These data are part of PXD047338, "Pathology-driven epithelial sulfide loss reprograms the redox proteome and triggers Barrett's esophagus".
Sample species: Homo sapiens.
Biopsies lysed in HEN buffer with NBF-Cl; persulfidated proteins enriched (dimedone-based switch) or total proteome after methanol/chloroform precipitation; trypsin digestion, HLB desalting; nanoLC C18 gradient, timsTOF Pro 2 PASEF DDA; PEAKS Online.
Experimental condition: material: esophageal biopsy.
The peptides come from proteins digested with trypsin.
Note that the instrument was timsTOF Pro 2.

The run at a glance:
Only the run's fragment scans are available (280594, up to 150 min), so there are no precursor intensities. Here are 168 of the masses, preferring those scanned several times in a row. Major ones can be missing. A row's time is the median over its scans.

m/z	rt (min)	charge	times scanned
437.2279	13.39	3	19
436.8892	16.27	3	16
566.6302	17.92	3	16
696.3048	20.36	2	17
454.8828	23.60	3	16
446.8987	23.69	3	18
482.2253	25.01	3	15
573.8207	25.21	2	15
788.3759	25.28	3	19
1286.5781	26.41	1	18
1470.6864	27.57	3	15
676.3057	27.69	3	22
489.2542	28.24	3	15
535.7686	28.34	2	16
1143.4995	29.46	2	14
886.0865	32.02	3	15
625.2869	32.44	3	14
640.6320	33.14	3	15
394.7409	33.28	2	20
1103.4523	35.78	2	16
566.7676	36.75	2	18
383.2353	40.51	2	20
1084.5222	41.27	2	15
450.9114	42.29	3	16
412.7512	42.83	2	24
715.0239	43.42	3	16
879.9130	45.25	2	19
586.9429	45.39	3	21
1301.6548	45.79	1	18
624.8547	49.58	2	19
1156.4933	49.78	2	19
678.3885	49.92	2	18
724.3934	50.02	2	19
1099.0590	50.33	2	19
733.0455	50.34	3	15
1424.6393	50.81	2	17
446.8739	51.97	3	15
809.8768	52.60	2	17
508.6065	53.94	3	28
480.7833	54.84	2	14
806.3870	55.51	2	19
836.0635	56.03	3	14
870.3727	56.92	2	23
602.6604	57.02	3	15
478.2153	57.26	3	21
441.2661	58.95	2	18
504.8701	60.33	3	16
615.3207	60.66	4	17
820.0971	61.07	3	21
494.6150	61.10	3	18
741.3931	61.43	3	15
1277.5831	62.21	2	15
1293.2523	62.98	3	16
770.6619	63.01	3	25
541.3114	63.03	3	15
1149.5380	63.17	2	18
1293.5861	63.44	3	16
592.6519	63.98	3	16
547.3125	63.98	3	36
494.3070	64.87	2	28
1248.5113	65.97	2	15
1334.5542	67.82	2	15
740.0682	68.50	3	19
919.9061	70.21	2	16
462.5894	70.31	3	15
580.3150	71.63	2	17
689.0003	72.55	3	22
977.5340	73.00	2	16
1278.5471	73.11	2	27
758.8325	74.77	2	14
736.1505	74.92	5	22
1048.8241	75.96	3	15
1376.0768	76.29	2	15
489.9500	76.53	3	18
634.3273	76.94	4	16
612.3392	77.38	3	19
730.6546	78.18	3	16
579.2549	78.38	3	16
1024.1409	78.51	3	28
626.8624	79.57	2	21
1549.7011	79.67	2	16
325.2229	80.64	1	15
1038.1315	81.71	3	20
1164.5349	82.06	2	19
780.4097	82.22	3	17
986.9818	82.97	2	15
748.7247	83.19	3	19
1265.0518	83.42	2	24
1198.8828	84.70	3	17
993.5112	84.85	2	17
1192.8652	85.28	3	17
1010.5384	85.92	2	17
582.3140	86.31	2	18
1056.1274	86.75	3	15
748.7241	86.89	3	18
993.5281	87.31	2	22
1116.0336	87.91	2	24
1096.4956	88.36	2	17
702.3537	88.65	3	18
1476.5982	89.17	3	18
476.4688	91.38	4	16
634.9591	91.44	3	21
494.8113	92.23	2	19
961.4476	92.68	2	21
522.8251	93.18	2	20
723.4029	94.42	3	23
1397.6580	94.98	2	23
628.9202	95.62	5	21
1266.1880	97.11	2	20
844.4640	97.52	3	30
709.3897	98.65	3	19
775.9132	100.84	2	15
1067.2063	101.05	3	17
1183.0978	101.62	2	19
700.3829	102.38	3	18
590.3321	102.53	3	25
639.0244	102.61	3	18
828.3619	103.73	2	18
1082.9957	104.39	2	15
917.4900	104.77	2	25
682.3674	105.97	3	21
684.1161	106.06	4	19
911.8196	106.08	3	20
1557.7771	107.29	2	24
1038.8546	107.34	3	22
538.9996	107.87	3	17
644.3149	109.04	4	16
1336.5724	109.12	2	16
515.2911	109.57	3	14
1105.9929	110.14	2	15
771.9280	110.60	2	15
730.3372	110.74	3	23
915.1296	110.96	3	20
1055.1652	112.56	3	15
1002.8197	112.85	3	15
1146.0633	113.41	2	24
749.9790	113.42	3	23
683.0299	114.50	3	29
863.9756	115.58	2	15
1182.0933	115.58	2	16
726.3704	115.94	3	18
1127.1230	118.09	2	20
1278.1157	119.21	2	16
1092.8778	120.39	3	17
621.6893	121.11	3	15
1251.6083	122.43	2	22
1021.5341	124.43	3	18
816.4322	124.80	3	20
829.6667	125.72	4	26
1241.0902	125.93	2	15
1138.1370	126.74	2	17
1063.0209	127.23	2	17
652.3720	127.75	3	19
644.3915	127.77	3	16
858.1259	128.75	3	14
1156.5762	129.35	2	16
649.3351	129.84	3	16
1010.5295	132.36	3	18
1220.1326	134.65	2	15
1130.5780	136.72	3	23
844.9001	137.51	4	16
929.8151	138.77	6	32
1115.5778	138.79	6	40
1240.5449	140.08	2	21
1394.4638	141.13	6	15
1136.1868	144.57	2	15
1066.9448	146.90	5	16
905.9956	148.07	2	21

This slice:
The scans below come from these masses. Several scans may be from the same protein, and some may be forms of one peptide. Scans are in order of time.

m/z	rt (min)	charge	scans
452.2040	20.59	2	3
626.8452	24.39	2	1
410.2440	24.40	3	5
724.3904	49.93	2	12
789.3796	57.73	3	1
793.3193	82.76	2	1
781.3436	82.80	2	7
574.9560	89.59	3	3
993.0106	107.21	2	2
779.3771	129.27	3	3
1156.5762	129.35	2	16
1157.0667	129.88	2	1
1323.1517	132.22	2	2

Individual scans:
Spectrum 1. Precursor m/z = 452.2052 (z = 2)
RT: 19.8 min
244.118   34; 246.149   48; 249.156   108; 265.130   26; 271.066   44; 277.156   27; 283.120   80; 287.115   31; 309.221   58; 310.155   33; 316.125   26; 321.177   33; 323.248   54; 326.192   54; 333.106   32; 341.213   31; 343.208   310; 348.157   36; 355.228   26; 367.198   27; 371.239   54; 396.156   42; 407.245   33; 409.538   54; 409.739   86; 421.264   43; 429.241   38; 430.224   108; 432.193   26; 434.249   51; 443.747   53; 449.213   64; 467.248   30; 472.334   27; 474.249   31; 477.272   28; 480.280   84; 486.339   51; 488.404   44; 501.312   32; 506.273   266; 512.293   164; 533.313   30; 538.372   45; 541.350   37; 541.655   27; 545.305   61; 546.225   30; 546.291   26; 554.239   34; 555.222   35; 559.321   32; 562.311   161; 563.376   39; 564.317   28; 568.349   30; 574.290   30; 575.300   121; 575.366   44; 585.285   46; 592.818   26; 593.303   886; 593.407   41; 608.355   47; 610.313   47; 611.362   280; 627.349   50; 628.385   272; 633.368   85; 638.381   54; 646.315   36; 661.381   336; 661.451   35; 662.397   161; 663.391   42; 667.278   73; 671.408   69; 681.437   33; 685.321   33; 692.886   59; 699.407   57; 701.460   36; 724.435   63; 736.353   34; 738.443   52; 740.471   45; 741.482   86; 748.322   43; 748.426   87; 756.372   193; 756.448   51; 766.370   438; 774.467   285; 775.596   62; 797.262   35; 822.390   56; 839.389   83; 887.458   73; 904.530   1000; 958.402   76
Match: M[+15.9949]YSYPAR - high
Matched peaks: [(343.208, "y3"), (506.273, "y4"), (575.300, "y5-H2O"), (593.303, "y5"), (756.372, "y6")]

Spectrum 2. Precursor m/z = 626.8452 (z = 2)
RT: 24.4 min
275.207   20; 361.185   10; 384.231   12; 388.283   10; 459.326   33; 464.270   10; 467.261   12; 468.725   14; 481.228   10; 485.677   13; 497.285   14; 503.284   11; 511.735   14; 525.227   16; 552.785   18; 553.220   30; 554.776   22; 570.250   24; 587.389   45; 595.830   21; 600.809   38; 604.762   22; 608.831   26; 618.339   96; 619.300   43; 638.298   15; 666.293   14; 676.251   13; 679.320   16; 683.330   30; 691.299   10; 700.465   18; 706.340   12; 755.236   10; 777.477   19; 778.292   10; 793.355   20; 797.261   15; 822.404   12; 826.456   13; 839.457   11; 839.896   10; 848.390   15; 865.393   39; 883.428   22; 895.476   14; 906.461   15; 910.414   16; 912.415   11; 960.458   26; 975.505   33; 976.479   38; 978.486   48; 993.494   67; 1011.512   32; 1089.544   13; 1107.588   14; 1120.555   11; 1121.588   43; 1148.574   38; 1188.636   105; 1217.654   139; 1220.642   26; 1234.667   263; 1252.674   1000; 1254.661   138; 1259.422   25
Match: LKGDDLQAIKK and an aluminium ion in place of three protons (+23.958 Da), position not fixed by the fragments - fairly high
Matched peaks: [(275.207, "y2"), (459.326, "y4"), (481.228, "b9-NH3++"), (525.227, "a5"), (553.220, "b5"), (587.389, "y5"), (618.339, "prec-NH3++"), (666.293, "b6"), (700.465, "y6"), (839.457, "y7"), (865.393, "b8"), (960.458, "b9-H2O"), (978.486, "b9"), (993.494, "y9-H2O"), (1011.512, "y9"), (1089.544, "b10-NH3"), (1121.588, "y10-H2O")]

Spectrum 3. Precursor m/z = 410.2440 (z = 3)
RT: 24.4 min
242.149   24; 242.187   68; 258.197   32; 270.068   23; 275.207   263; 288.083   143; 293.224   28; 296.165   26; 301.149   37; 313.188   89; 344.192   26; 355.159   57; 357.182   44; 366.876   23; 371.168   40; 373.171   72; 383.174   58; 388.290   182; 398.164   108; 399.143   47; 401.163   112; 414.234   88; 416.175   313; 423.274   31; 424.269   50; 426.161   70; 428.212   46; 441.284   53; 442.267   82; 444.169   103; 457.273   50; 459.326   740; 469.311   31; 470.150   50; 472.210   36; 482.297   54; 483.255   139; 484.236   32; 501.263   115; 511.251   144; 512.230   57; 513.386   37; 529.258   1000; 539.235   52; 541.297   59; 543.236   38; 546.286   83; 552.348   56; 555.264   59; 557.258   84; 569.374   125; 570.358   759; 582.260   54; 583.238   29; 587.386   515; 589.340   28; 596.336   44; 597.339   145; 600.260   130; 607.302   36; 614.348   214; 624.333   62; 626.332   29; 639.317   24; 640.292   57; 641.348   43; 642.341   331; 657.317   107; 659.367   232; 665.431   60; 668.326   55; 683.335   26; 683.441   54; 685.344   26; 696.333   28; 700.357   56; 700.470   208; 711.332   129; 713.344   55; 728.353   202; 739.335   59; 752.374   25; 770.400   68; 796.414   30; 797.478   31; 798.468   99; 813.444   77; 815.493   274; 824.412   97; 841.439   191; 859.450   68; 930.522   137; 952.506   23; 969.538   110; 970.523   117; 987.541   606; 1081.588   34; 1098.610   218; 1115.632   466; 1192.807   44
Compared with scan 2, the neutral mass is about 23.97 Da lighter. Recurring here: that scan's y2, y4, y5 and y6. Shifted by that mass: that scan's b5 to 529.258, b6 to 642.341, b8 to 841.439, y7 to 815.493, y9 to 987.541.
Match: LKGDDLQAIKK - high
Matched peaks: [(242.149, "internal LQ"), (242.187, "b2"), (275.207, "y2"), (288.083, "internal GDD"), (301.149, "internal KGD"), (313.188, "internal LQA"), (388.290, "y3"), (401.163, "internal GDDL"), (414.234, "b4"), (416.175, "internal KGDD"), (428.212, "internal DLQA"), (459.326, "y4"), (501.263, "a5"), (511.251, "b5-H2O"), (512.230, "b5-NH3"), (529.258, "b5"), (570.358, "y5-NH3"), (587.386, "y5"), (614.348, "a6"), (624.333, "b6-H2O"), (642.341, "b6"), (683.441, "y6-NH3"), (700.470, "y6"), (770.400, "b7"), (797.478, "y7-H2O"), (798.468, "y7-NH3"), (813.444, "a8"), (815.493, "y7"), (824.412, "b8-NH3"), (841.439, "b8"), (930.522, "y8"), (969.538, "y9-H2O"), (970.523, "y9-NH3"), (987.541, "y9"), (1098.610, "y10-NH3"), (1115.632, "y10")]

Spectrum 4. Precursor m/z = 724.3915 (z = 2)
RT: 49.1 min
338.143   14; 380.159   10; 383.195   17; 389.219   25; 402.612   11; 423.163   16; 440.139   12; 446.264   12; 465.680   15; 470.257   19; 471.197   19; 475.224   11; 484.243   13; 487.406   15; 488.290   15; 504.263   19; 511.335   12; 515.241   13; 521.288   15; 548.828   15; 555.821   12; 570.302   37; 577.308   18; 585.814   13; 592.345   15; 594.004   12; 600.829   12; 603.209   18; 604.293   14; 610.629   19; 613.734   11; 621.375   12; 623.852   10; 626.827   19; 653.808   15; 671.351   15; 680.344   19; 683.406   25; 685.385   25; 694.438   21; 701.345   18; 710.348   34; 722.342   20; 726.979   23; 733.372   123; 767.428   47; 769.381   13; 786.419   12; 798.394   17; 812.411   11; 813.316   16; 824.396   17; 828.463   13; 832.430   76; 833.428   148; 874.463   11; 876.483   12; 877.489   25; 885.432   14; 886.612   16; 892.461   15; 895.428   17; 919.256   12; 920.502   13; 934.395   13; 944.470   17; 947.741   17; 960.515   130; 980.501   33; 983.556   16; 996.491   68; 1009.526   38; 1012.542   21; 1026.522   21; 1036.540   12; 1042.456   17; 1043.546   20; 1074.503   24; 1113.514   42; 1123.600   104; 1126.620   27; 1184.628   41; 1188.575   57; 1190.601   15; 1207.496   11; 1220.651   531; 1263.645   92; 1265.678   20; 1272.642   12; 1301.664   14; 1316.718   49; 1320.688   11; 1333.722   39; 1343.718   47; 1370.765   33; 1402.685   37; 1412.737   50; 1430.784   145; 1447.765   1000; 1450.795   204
Match: NLPYKVTQDELK - high
Matched peaks: [(504.263, "y4"), (733.372, "y6"), (832.430, "y7"), (960.515, "y8"), (1123.600, "y9"), (1188.575, "b10"), (1220.651, "y10"), (1301.664, "b11"), (1316.718, "y11-NH3"), (1333.722, "y11"), (1447.765, "prec")]

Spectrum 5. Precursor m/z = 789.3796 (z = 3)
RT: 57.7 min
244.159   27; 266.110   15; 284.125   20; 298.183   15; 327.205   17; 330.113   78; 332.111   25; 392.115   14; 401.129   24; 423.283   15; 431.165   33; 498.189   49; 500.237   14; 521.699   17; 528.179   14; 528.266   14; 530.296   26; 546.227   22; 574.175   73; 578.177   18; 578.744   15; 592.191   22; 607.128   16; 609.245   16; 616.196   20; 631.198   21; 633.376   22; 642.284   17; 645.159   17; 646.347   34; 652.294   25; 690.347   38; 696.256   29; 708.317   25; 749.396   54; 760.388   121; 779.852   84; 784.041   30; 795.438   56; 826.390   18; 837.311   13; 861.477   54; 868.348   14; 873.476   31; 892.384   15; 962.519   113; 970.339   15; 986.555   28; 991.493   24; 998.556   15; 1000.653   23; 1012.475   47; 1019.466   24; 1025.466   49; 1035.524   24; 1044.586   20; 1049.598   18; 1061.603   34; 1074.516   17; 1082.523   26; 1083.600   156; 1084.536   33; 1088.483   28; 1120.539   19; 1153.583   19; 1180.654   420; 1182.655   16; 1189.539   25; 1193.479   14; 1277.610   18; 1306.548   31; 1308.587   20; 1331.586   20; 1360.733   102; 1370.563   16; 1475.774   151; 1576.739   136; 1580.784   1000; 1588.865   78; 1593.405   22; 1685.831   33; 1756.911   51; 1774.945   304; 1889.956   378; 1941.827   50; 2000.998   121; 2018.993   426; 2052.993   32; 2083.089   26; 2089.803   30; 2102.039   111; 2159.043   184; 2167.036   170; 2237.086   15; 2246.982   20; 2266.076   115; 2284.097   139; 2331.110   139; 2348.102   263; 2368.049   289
Match: EAM[+15.9949]EDGEIDGNKVTLDW[+3.9949]AKPK - medium
Matched peaks: [(284.125, "b3-CH4SO"), (330.113, "b3-H2O"), (574.175, "b5-H2O"), (592.191, "b5"), (631.198, "b6-H2O"), (633.376, "y5"), (861.477, "y7"), (962.519, "y8"), (1044.586, "y9-NH3"), (1061.603, "y9"), (1074.516, "y19-H2O++"), (1360.733, "y12"), (1475.774, "y13"), (1588.865, "y14"), (1756.911, "y16-H2O"), (1774.945, "y16"), (1889.956, "y17"), (2000.998, "y18-H2O"), (2018.993, "y18"), (2102.039, "y19-CH4SO"), (2237.086, "y20")]

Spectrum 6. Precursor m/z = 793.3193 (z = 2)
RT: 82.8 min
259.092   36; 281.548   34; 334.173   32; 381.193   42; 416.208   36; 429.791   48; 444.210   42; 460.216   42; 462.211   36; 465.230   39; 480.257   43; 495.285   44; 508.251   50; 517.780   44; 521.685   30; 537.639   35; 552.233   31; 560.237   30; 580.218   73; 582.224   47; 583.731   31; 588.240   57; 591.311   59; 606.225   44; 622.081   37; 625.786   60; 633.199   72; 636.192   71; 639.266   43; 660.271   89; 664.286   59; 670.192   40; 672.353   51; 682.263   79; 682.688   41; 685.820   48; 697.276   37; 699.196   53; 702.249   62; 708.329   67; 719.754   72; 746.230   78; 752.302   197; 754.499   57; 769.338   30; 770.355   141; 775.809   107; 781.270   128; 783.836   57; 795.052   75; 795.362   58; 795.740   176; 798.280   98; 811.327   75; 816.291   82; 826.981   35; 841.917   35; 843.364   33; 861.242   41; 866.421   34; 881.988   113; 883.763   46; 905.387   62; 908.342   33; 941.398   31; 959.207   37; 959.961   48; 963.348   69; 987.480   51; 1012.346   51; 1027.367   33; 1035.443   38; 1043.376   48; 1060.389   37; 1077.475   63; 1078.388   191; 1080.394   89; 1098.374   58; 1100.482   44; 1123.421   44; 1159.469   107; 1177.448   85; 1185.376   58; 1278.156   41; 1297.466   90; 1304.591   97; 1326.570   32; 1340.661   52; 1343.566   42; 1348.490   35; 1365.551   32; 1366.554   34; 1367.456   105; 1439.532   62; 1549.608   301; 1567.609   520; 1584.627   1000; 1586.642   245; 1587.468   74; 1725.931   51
Match: GFGFVDFNSEEDAK and an aluminium ion in place of three protons (+23.958 Da), position not fixed by the fragments - fairly high
Matched peaks: [(480.257, "a5"), (508.251, "b5"), (580.218, "y10-H2O++"), (682.263, "y12-H2O++"), (702.249, "y6"), (770.355, "b7"), (798.280, "y7-H2O"), (816.291, "y7"), (963.348, "y8"), (1060.389, "y9-H2O"), (1078.388, "y9"), (1100.482, "b10"), (1159.469, "y10-H2O"), (1177.448, "y10"), (1439.532, "b13")]

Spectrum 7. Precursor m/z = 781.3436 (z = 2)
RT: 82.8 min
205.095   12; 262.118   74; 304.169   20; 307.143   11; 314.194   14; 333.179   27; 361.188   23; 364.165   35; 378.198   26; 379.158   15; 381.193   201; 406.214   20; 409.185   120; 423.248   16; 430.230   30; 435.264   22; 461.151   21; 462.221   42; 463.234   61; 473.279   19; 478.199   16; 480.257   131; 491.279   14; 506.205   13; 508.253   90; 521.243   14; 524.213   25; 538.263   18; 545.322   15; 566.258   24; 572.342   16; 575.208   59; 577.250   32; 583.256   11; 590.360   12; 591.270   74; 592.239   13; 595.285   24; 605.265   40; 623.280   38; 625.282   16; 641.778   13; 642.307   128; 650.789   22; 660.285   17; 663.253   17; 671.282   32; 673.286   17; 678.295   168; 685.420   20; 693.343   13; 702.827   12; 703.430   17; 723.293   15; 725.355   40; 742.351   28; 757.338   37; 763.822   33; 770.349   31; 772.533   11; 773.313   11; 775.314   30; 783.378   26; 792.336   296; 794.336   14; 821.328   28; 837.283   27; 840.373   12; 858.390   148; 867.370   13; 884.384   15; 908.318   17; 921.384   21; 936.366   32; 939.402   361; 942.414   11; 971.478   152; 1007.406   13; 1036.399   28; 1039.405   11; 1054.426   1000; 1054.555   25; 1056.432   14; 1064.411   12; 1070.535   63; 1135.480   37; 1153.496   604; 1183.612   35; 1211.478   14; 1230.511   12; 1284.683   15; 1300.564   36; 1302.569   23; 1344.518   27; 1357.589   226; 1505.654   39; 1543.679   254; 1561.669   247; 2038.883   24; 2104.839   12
Compared with scan 6, this peptide measures about 23.95 Da lighter. Shared peaks include scan 6's b5 and b7. Shifted by that mass: scan 6's y6 to 678.295, y7 to 792.336, y8 to 939.402, y9 to 1054.426, y10 to 1153.496.
Match: GFGFVDFNSEEDAK - high
Matched peaks: [(205.095, "b2"), (262.118, "b3"), (333.179, "y3"), (381.193, "a4"), (409.185, "b4"), (461.151, "internal SEED"), (462.221, "y4"), (480.257, "a5"), (508.253, "b5"), (577.250, "y10++"), (591.270, "y5"), (595.285, "a6"), (605.265, "b6-H2O"), (623.280, "b6"), (641.778, "y11-H2O++"), (650.789, "y11++"), (660.285, "y6-H2O"), (678.295, "y6"), (742.351, "a7"), (770.349, "b7"), (775.314, "y7-NH3"), (792.336, "y7"), (867.370, "b8-NH3"), (884.384, "b8"), (921.384, "y8-H2O"), (939.402, "y8"), (1054.426, "y9"), (1135.480, "y10-H2O"), (1153.496, "y10"), (1211.478, "b11-H2O"), (1300.564, "y11"), (1344.518, "b12"), (1357.589, "y12"), (1561.669, "prec")]
Apparently also in the isolation window: LYTLVLTDPDAPSR (2+, m/z 780.92): b3 378.198, y8 858.390, y9 971.478, y12 1284.683

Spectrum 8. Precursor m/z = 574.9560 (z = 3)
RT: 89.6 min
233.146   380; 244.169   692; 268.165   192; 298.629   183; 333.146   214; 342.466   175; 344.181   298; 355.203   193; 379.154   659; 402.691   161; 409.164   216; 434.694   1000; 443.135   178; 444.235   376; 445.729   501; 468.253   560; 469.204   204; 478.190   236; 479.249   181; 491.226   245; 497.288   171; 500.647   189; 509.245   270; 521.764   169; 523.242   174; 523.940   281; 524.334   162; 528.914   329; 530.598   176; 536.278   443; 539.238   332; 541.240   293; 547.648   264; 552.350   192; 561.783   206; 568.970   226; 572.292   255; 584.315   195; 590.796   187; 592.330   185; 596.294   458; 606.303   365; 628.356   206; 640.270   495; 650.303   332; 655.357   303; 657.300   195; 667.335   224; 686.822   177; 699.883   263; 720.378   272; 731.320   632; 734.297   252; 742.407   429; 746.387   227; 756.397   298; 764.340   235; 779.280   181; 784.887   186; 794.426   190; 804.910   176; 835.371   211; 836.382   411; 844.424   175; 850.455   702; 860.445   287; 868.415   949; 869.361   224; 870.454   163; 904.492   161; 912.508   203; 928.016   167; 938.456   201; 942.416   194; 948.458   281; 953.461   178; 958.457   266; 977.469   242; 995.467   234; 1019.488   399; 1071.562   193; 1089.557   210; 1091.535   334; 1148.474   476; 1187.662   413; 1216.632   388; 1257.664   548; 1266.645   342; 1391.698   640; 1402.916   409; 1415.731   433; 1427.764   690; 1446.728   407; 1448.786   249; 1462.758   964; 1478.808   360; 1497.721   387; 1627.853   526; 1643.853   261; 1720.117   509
Match: unidentified

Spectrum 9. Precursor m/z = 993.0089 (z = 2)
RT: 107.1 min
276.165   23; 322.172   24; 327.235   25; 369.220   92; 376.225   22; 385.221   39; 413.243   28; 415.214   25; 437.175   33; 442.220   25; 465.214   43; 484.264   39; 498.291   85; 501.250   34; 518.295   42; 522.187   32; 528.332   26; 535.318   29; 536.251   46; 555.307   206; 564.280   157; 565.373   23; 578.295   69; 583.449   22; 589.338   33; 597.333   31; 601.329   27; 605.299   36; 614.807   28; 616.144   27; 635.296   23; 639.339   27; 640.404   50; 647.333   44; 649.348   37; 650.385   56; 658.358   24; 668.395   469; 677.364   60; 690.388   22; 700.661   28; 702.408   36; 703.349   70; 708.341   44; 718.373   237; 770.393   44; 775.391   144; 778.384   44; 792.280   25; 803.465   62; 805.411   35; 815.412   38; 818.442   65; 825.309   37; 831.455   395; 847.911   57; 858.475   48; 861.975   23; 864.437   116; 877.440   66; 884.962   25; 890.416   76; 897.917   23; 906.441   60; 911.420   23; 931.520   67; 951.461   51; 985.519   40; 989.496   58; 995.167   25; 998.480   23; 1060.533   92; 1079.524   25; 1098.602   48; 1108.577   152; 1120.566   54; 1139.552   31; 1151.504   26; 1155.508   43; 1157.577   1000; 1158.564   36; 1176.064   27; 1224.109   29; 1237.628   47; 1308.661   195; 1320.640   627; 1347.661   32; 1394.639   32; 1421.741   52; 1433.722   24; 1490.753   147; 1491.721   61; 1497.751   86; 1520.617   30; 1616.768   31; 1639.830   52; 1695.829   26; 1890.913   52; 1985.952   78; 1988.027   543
Match: FAM[+15.9949]VVIAEPLQSWQPPR - fairly high
Matched peaks: [(369.220, "y3"), (465.214, "b4"), (564.280, "b5"), (677.364, "b6"), (770.393, "y6"), (877.440, "b8"), (1108.577, "y9"), (1237.628, "y10"), (1308.661, "y11"), (1421.741, "y12"), (1695.829, "b15-H2O")]

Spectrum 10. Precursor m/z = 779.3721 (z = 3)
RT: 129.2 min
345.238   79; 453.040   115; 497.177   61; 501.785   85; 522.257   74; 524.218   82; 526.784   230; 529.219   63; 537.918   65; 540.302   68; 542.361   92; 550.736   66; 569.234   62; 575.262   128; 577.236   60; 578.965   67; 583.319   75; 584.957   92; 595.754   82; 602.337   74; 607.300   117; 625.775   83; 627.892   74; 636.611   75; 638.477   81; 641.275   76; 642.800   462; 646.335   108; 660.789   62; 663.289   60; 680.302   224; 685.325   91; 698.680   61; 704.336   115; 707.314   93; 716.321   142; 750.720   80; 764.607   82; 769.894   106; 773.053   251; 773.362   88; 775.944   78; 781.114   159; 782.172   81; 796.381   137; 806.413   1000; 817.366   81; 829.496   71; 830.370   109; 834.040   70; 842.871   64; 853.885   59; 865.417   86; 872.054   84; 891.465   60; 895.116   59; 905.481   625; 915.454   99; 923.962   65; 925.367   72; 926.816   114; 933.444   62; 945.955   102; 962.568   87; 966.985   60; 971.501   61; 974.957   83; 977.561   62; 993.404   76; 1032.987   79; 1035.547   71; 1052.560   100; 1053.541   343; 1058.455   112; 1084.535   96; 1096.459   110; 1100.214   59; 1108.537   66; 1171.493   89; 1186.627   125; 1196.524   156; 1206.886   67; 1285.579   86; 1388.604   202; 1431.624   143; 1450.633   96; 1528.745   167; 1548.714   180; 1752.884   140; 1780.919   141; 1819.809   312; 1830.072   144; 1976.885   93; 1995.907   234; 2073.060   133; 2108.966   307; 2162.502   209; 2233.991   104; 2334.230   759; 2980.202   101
Match: VEGTEPTTAFNLFVGNLNFNK + an aluminium ion in place of three protons (+23.958 Da) (site open) - low
Matched peaks: [(522.257, "y4"), (526.784, "y9++"), (583.319, "y10++"), (773.362, "prec-H2O+++"), (806.413, "y7"), (905.481, "y8"), (1052.560, "y9"), (1171.493, "b11"), (1431.624, "b13")]

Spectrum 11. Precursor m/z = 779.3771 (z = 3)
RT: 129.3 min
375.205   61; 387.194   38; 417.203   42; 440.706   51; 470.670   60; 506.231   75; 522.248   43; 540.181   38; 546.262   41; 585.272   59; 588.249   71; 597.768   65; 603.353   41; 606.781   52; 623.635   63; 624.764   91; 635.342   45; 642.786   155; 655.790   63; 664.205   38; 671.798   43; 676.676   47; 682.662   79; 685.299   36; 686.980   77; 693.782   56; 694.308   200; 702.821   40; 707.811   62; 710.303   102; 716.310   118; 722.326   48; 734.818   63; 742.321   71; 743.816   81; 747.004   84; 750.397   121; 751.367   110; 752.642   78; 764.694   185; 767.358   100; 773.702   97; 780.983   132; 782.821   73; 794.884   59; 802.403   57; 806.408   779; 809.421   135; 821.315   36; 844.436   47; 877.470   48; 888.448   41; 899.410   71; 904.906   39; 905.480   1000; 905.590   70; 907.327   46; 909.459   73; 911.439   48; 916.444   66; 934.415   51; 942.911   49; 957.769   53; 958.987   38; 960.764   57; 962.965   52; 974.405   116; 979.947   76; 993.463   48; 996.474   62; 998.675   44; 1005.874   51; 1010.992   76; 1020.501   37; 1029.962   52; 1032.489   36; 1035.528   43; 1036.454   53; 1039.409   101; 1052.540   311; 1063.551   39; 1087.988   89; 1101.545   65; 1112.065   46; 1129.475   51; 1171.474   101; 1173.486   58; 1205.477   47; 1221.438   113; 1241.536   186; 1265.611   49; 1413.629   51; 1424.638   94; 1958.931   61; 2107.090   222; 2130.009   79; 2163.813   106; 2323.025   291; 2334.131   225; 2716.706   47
Match: VEGTEPTTAFNLFVGNLNFNK, carrying an aluminium ion in place of three protons (+23.958 Da) at an undetermined site - low
Matched peaks: [(375.205, "y6++"), (387.194, "b4"), (540.181, "b5"), (635.342, "y5"), (773.702, "prec-NH3+++"), (806.408, "y7"), (821.315, "b8-H2O"), (888.448, "y8-NH3"), (905.480, "y8"), (1035.528, "y9-NH3"), (1039.409, "b10-H2O"), (1052.540, "y9"), (1171.474, "b11"), (1413.629, "b13-H2O")]

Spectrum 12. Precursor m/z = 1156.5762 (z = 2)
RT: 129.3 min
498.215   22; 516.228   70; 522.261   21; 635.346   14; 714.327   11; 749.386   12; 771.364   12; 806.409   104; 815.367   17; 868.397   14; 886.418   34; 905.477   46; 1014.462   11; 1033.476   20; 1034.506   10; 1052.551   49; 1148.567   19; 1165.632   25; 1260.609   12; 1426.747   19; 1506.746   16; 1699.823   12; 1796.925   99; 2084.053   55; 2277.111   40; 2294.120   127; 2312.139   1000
Match: VEGTEPTTAFNLFVGNLNFNK - high
Matched peaks: [(498.215, "b5-H2O"), (516.228, "b5"), (522.261, "y4"), (635.346, "y5"), (714.327, "b7"), (749.386, "y6"), (806.409, "y7"), (815.367, "b8"), (868.397, "b9-H2O"), (886.418, "b9"), (905.477, "y8"), (1033.476, "b10"), (1052.551, "y9"), (1165.632, "y10"), (1260.609, "b12"), (1426.747, "y12"), (1506.746, "b14"), (1796.925, "y16"), (2084.053, "y19"), (2312.139, "prec")]

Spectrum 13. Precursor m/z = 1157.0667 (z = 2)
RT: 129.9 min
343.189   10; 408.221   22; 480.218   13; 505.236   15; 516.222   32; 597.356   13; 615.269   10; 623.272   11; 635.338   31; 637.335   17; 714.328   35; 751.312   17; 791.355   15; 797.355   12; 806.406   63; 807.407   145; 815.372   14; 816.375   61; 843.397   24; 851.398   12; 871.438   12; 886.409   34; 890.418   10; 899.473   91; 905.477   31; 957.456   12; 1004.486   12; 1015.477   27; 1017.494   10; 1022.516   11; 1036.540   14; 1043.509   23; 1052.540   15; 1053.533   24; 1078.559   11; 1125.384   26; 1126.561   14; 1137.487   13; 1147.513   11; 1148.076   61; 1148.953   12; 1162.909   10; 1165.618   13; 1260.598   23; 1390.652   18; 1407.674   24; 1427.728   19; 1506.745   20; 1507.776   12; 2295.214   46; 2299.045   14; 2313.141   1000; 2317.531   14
Compared with scan 12, the neutral mass is about 0.98 Da heavier. The peaks in common include scan 12's b5, b7, b8, b9, b12 and b14. Shifted by that mass: scan 12's y7 to 807.407, y9 to 1053.533, y12 to 1427.728.
Match: VEGTEPTTAFNLFVGN[+0.9840]LNFNK - medium / VEGTEPTTAFNLFVGNLN[+0.9840]FNK - very low
Matched peaks (top candidate): [(408.221, "y3"), (505.236, "y4-NH3"), (516.222, "b5"), (714.328, "b7"), (797.355, "b8-H2O"), (807.407, "y7"), (815.372, "b8"), (886.409, "b9"), (899.473, "y16++"), (1015.477, "b10-H2O"), (1053.533, "y9"), (1147.513, "b11"), (1148.076, "prec-H2O++"), (1260.598, "b12"), (1390.652, "b13-NH3"), (1407.674, "b13"), (1427.728, "y12"), (1506.745, "b14"), (2313.141, "prec")]

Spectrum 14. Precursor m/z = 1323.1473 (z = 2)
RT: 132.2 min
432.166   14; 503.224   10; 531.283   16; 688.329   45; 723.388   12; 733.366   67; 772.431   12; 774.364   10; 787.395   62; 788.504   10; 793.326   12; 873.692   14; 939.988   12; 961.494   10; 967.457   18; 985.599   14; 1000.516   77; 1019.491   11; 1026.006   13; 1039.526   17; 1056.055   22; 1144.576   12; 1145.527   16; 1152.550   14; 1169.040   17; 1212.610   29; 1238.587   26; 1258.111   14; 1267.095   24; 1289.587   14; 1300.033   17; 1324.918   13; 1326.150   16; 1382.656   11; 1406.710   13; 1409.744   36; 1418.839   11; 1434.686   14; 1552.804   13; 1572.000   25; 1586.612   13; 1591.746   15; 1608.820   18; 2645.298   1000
Match: GQM[+15.9949]LLEVSYGGSPVPNPGIFFTYR - fairly high
Matched peaks: [(688.329, "b6"), (733.366, "y5"), (787.395, "b7"), (1000.516, "y8"), (1019.491, "b9-H2O"), (1238.587, "b12"), (1434.686, "b14"), (1608.820, "y15"), (2645.298, "prec")]

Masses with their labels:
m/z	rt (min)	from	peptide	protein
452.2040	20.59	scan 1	M[+15.9949]YSYPAR	HNRNPC
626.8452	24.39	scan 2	LKGDDLQAIKK plus an aluminium ion in place of three protons (+23.958 Da), site not determined	HNRNPC
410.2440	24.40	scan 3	LKGDDLQAIKK	HNRNPC
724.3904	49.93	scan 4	NLPYKVTQDELK	NCL
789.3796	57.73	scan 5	EAM[+15.9949]EDGEIDGNKVTLDW[+3.9949]AKPK (uncertain)	NCL, if the peptide is right
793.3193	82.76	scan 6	GFGFVDFNSEEDAK and an aluminium ion in place of three protons (+23.958 Da), position not fixed by the fragments	NCL
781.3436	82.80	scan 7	GFGFVDFNSEEDAK	NCL
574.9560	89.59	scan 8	unassigned	-
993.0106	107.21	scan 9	FAM[+15.9949]VVIAEPLQSWQPPR	PLXNB2
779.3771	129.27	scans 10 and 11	VEGTEPTTAFNLFVGNLNFNK and an aluminium ion in place of three protons (+23.958 Da), position not fixed by the fragments (only a guess)	NCL, if the peptide is right
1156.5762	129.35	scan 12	VEGTEPTTAFNLFVGNLNFNK	NCL
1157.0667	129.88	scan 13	VEGTEPTTAFNLFVGN[+0.9840]LNFNK (site uncertain)	NCL
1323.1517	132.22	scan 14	GQM[+15.9949]LLEVSYGGSPVPNPGIFFTYR	PLXNB2

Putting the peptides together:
- Scans 1, 2 and 3: 2 peptides of Heterogeneous nuclear ribonucleoproteins C1/C2 (HNRNPC, P07910). These scans cover residues 136-142 and 188-198 of its 306 residues.
- Scans 4, 6, 7, 12 and 13: 3 peptides of Nucleolin (NCL, P19338). These scans cover residues 298-318, 399-410 and 611-624 of its 710 residues. Scans 5, 10 and 11 may belong here too.
- Scans 9 and 14: 2 peptides of Plexin-B2 (PLXNB2, O15031). These scans cover residues 957-980 and 1014-1030 of its 1838 residues.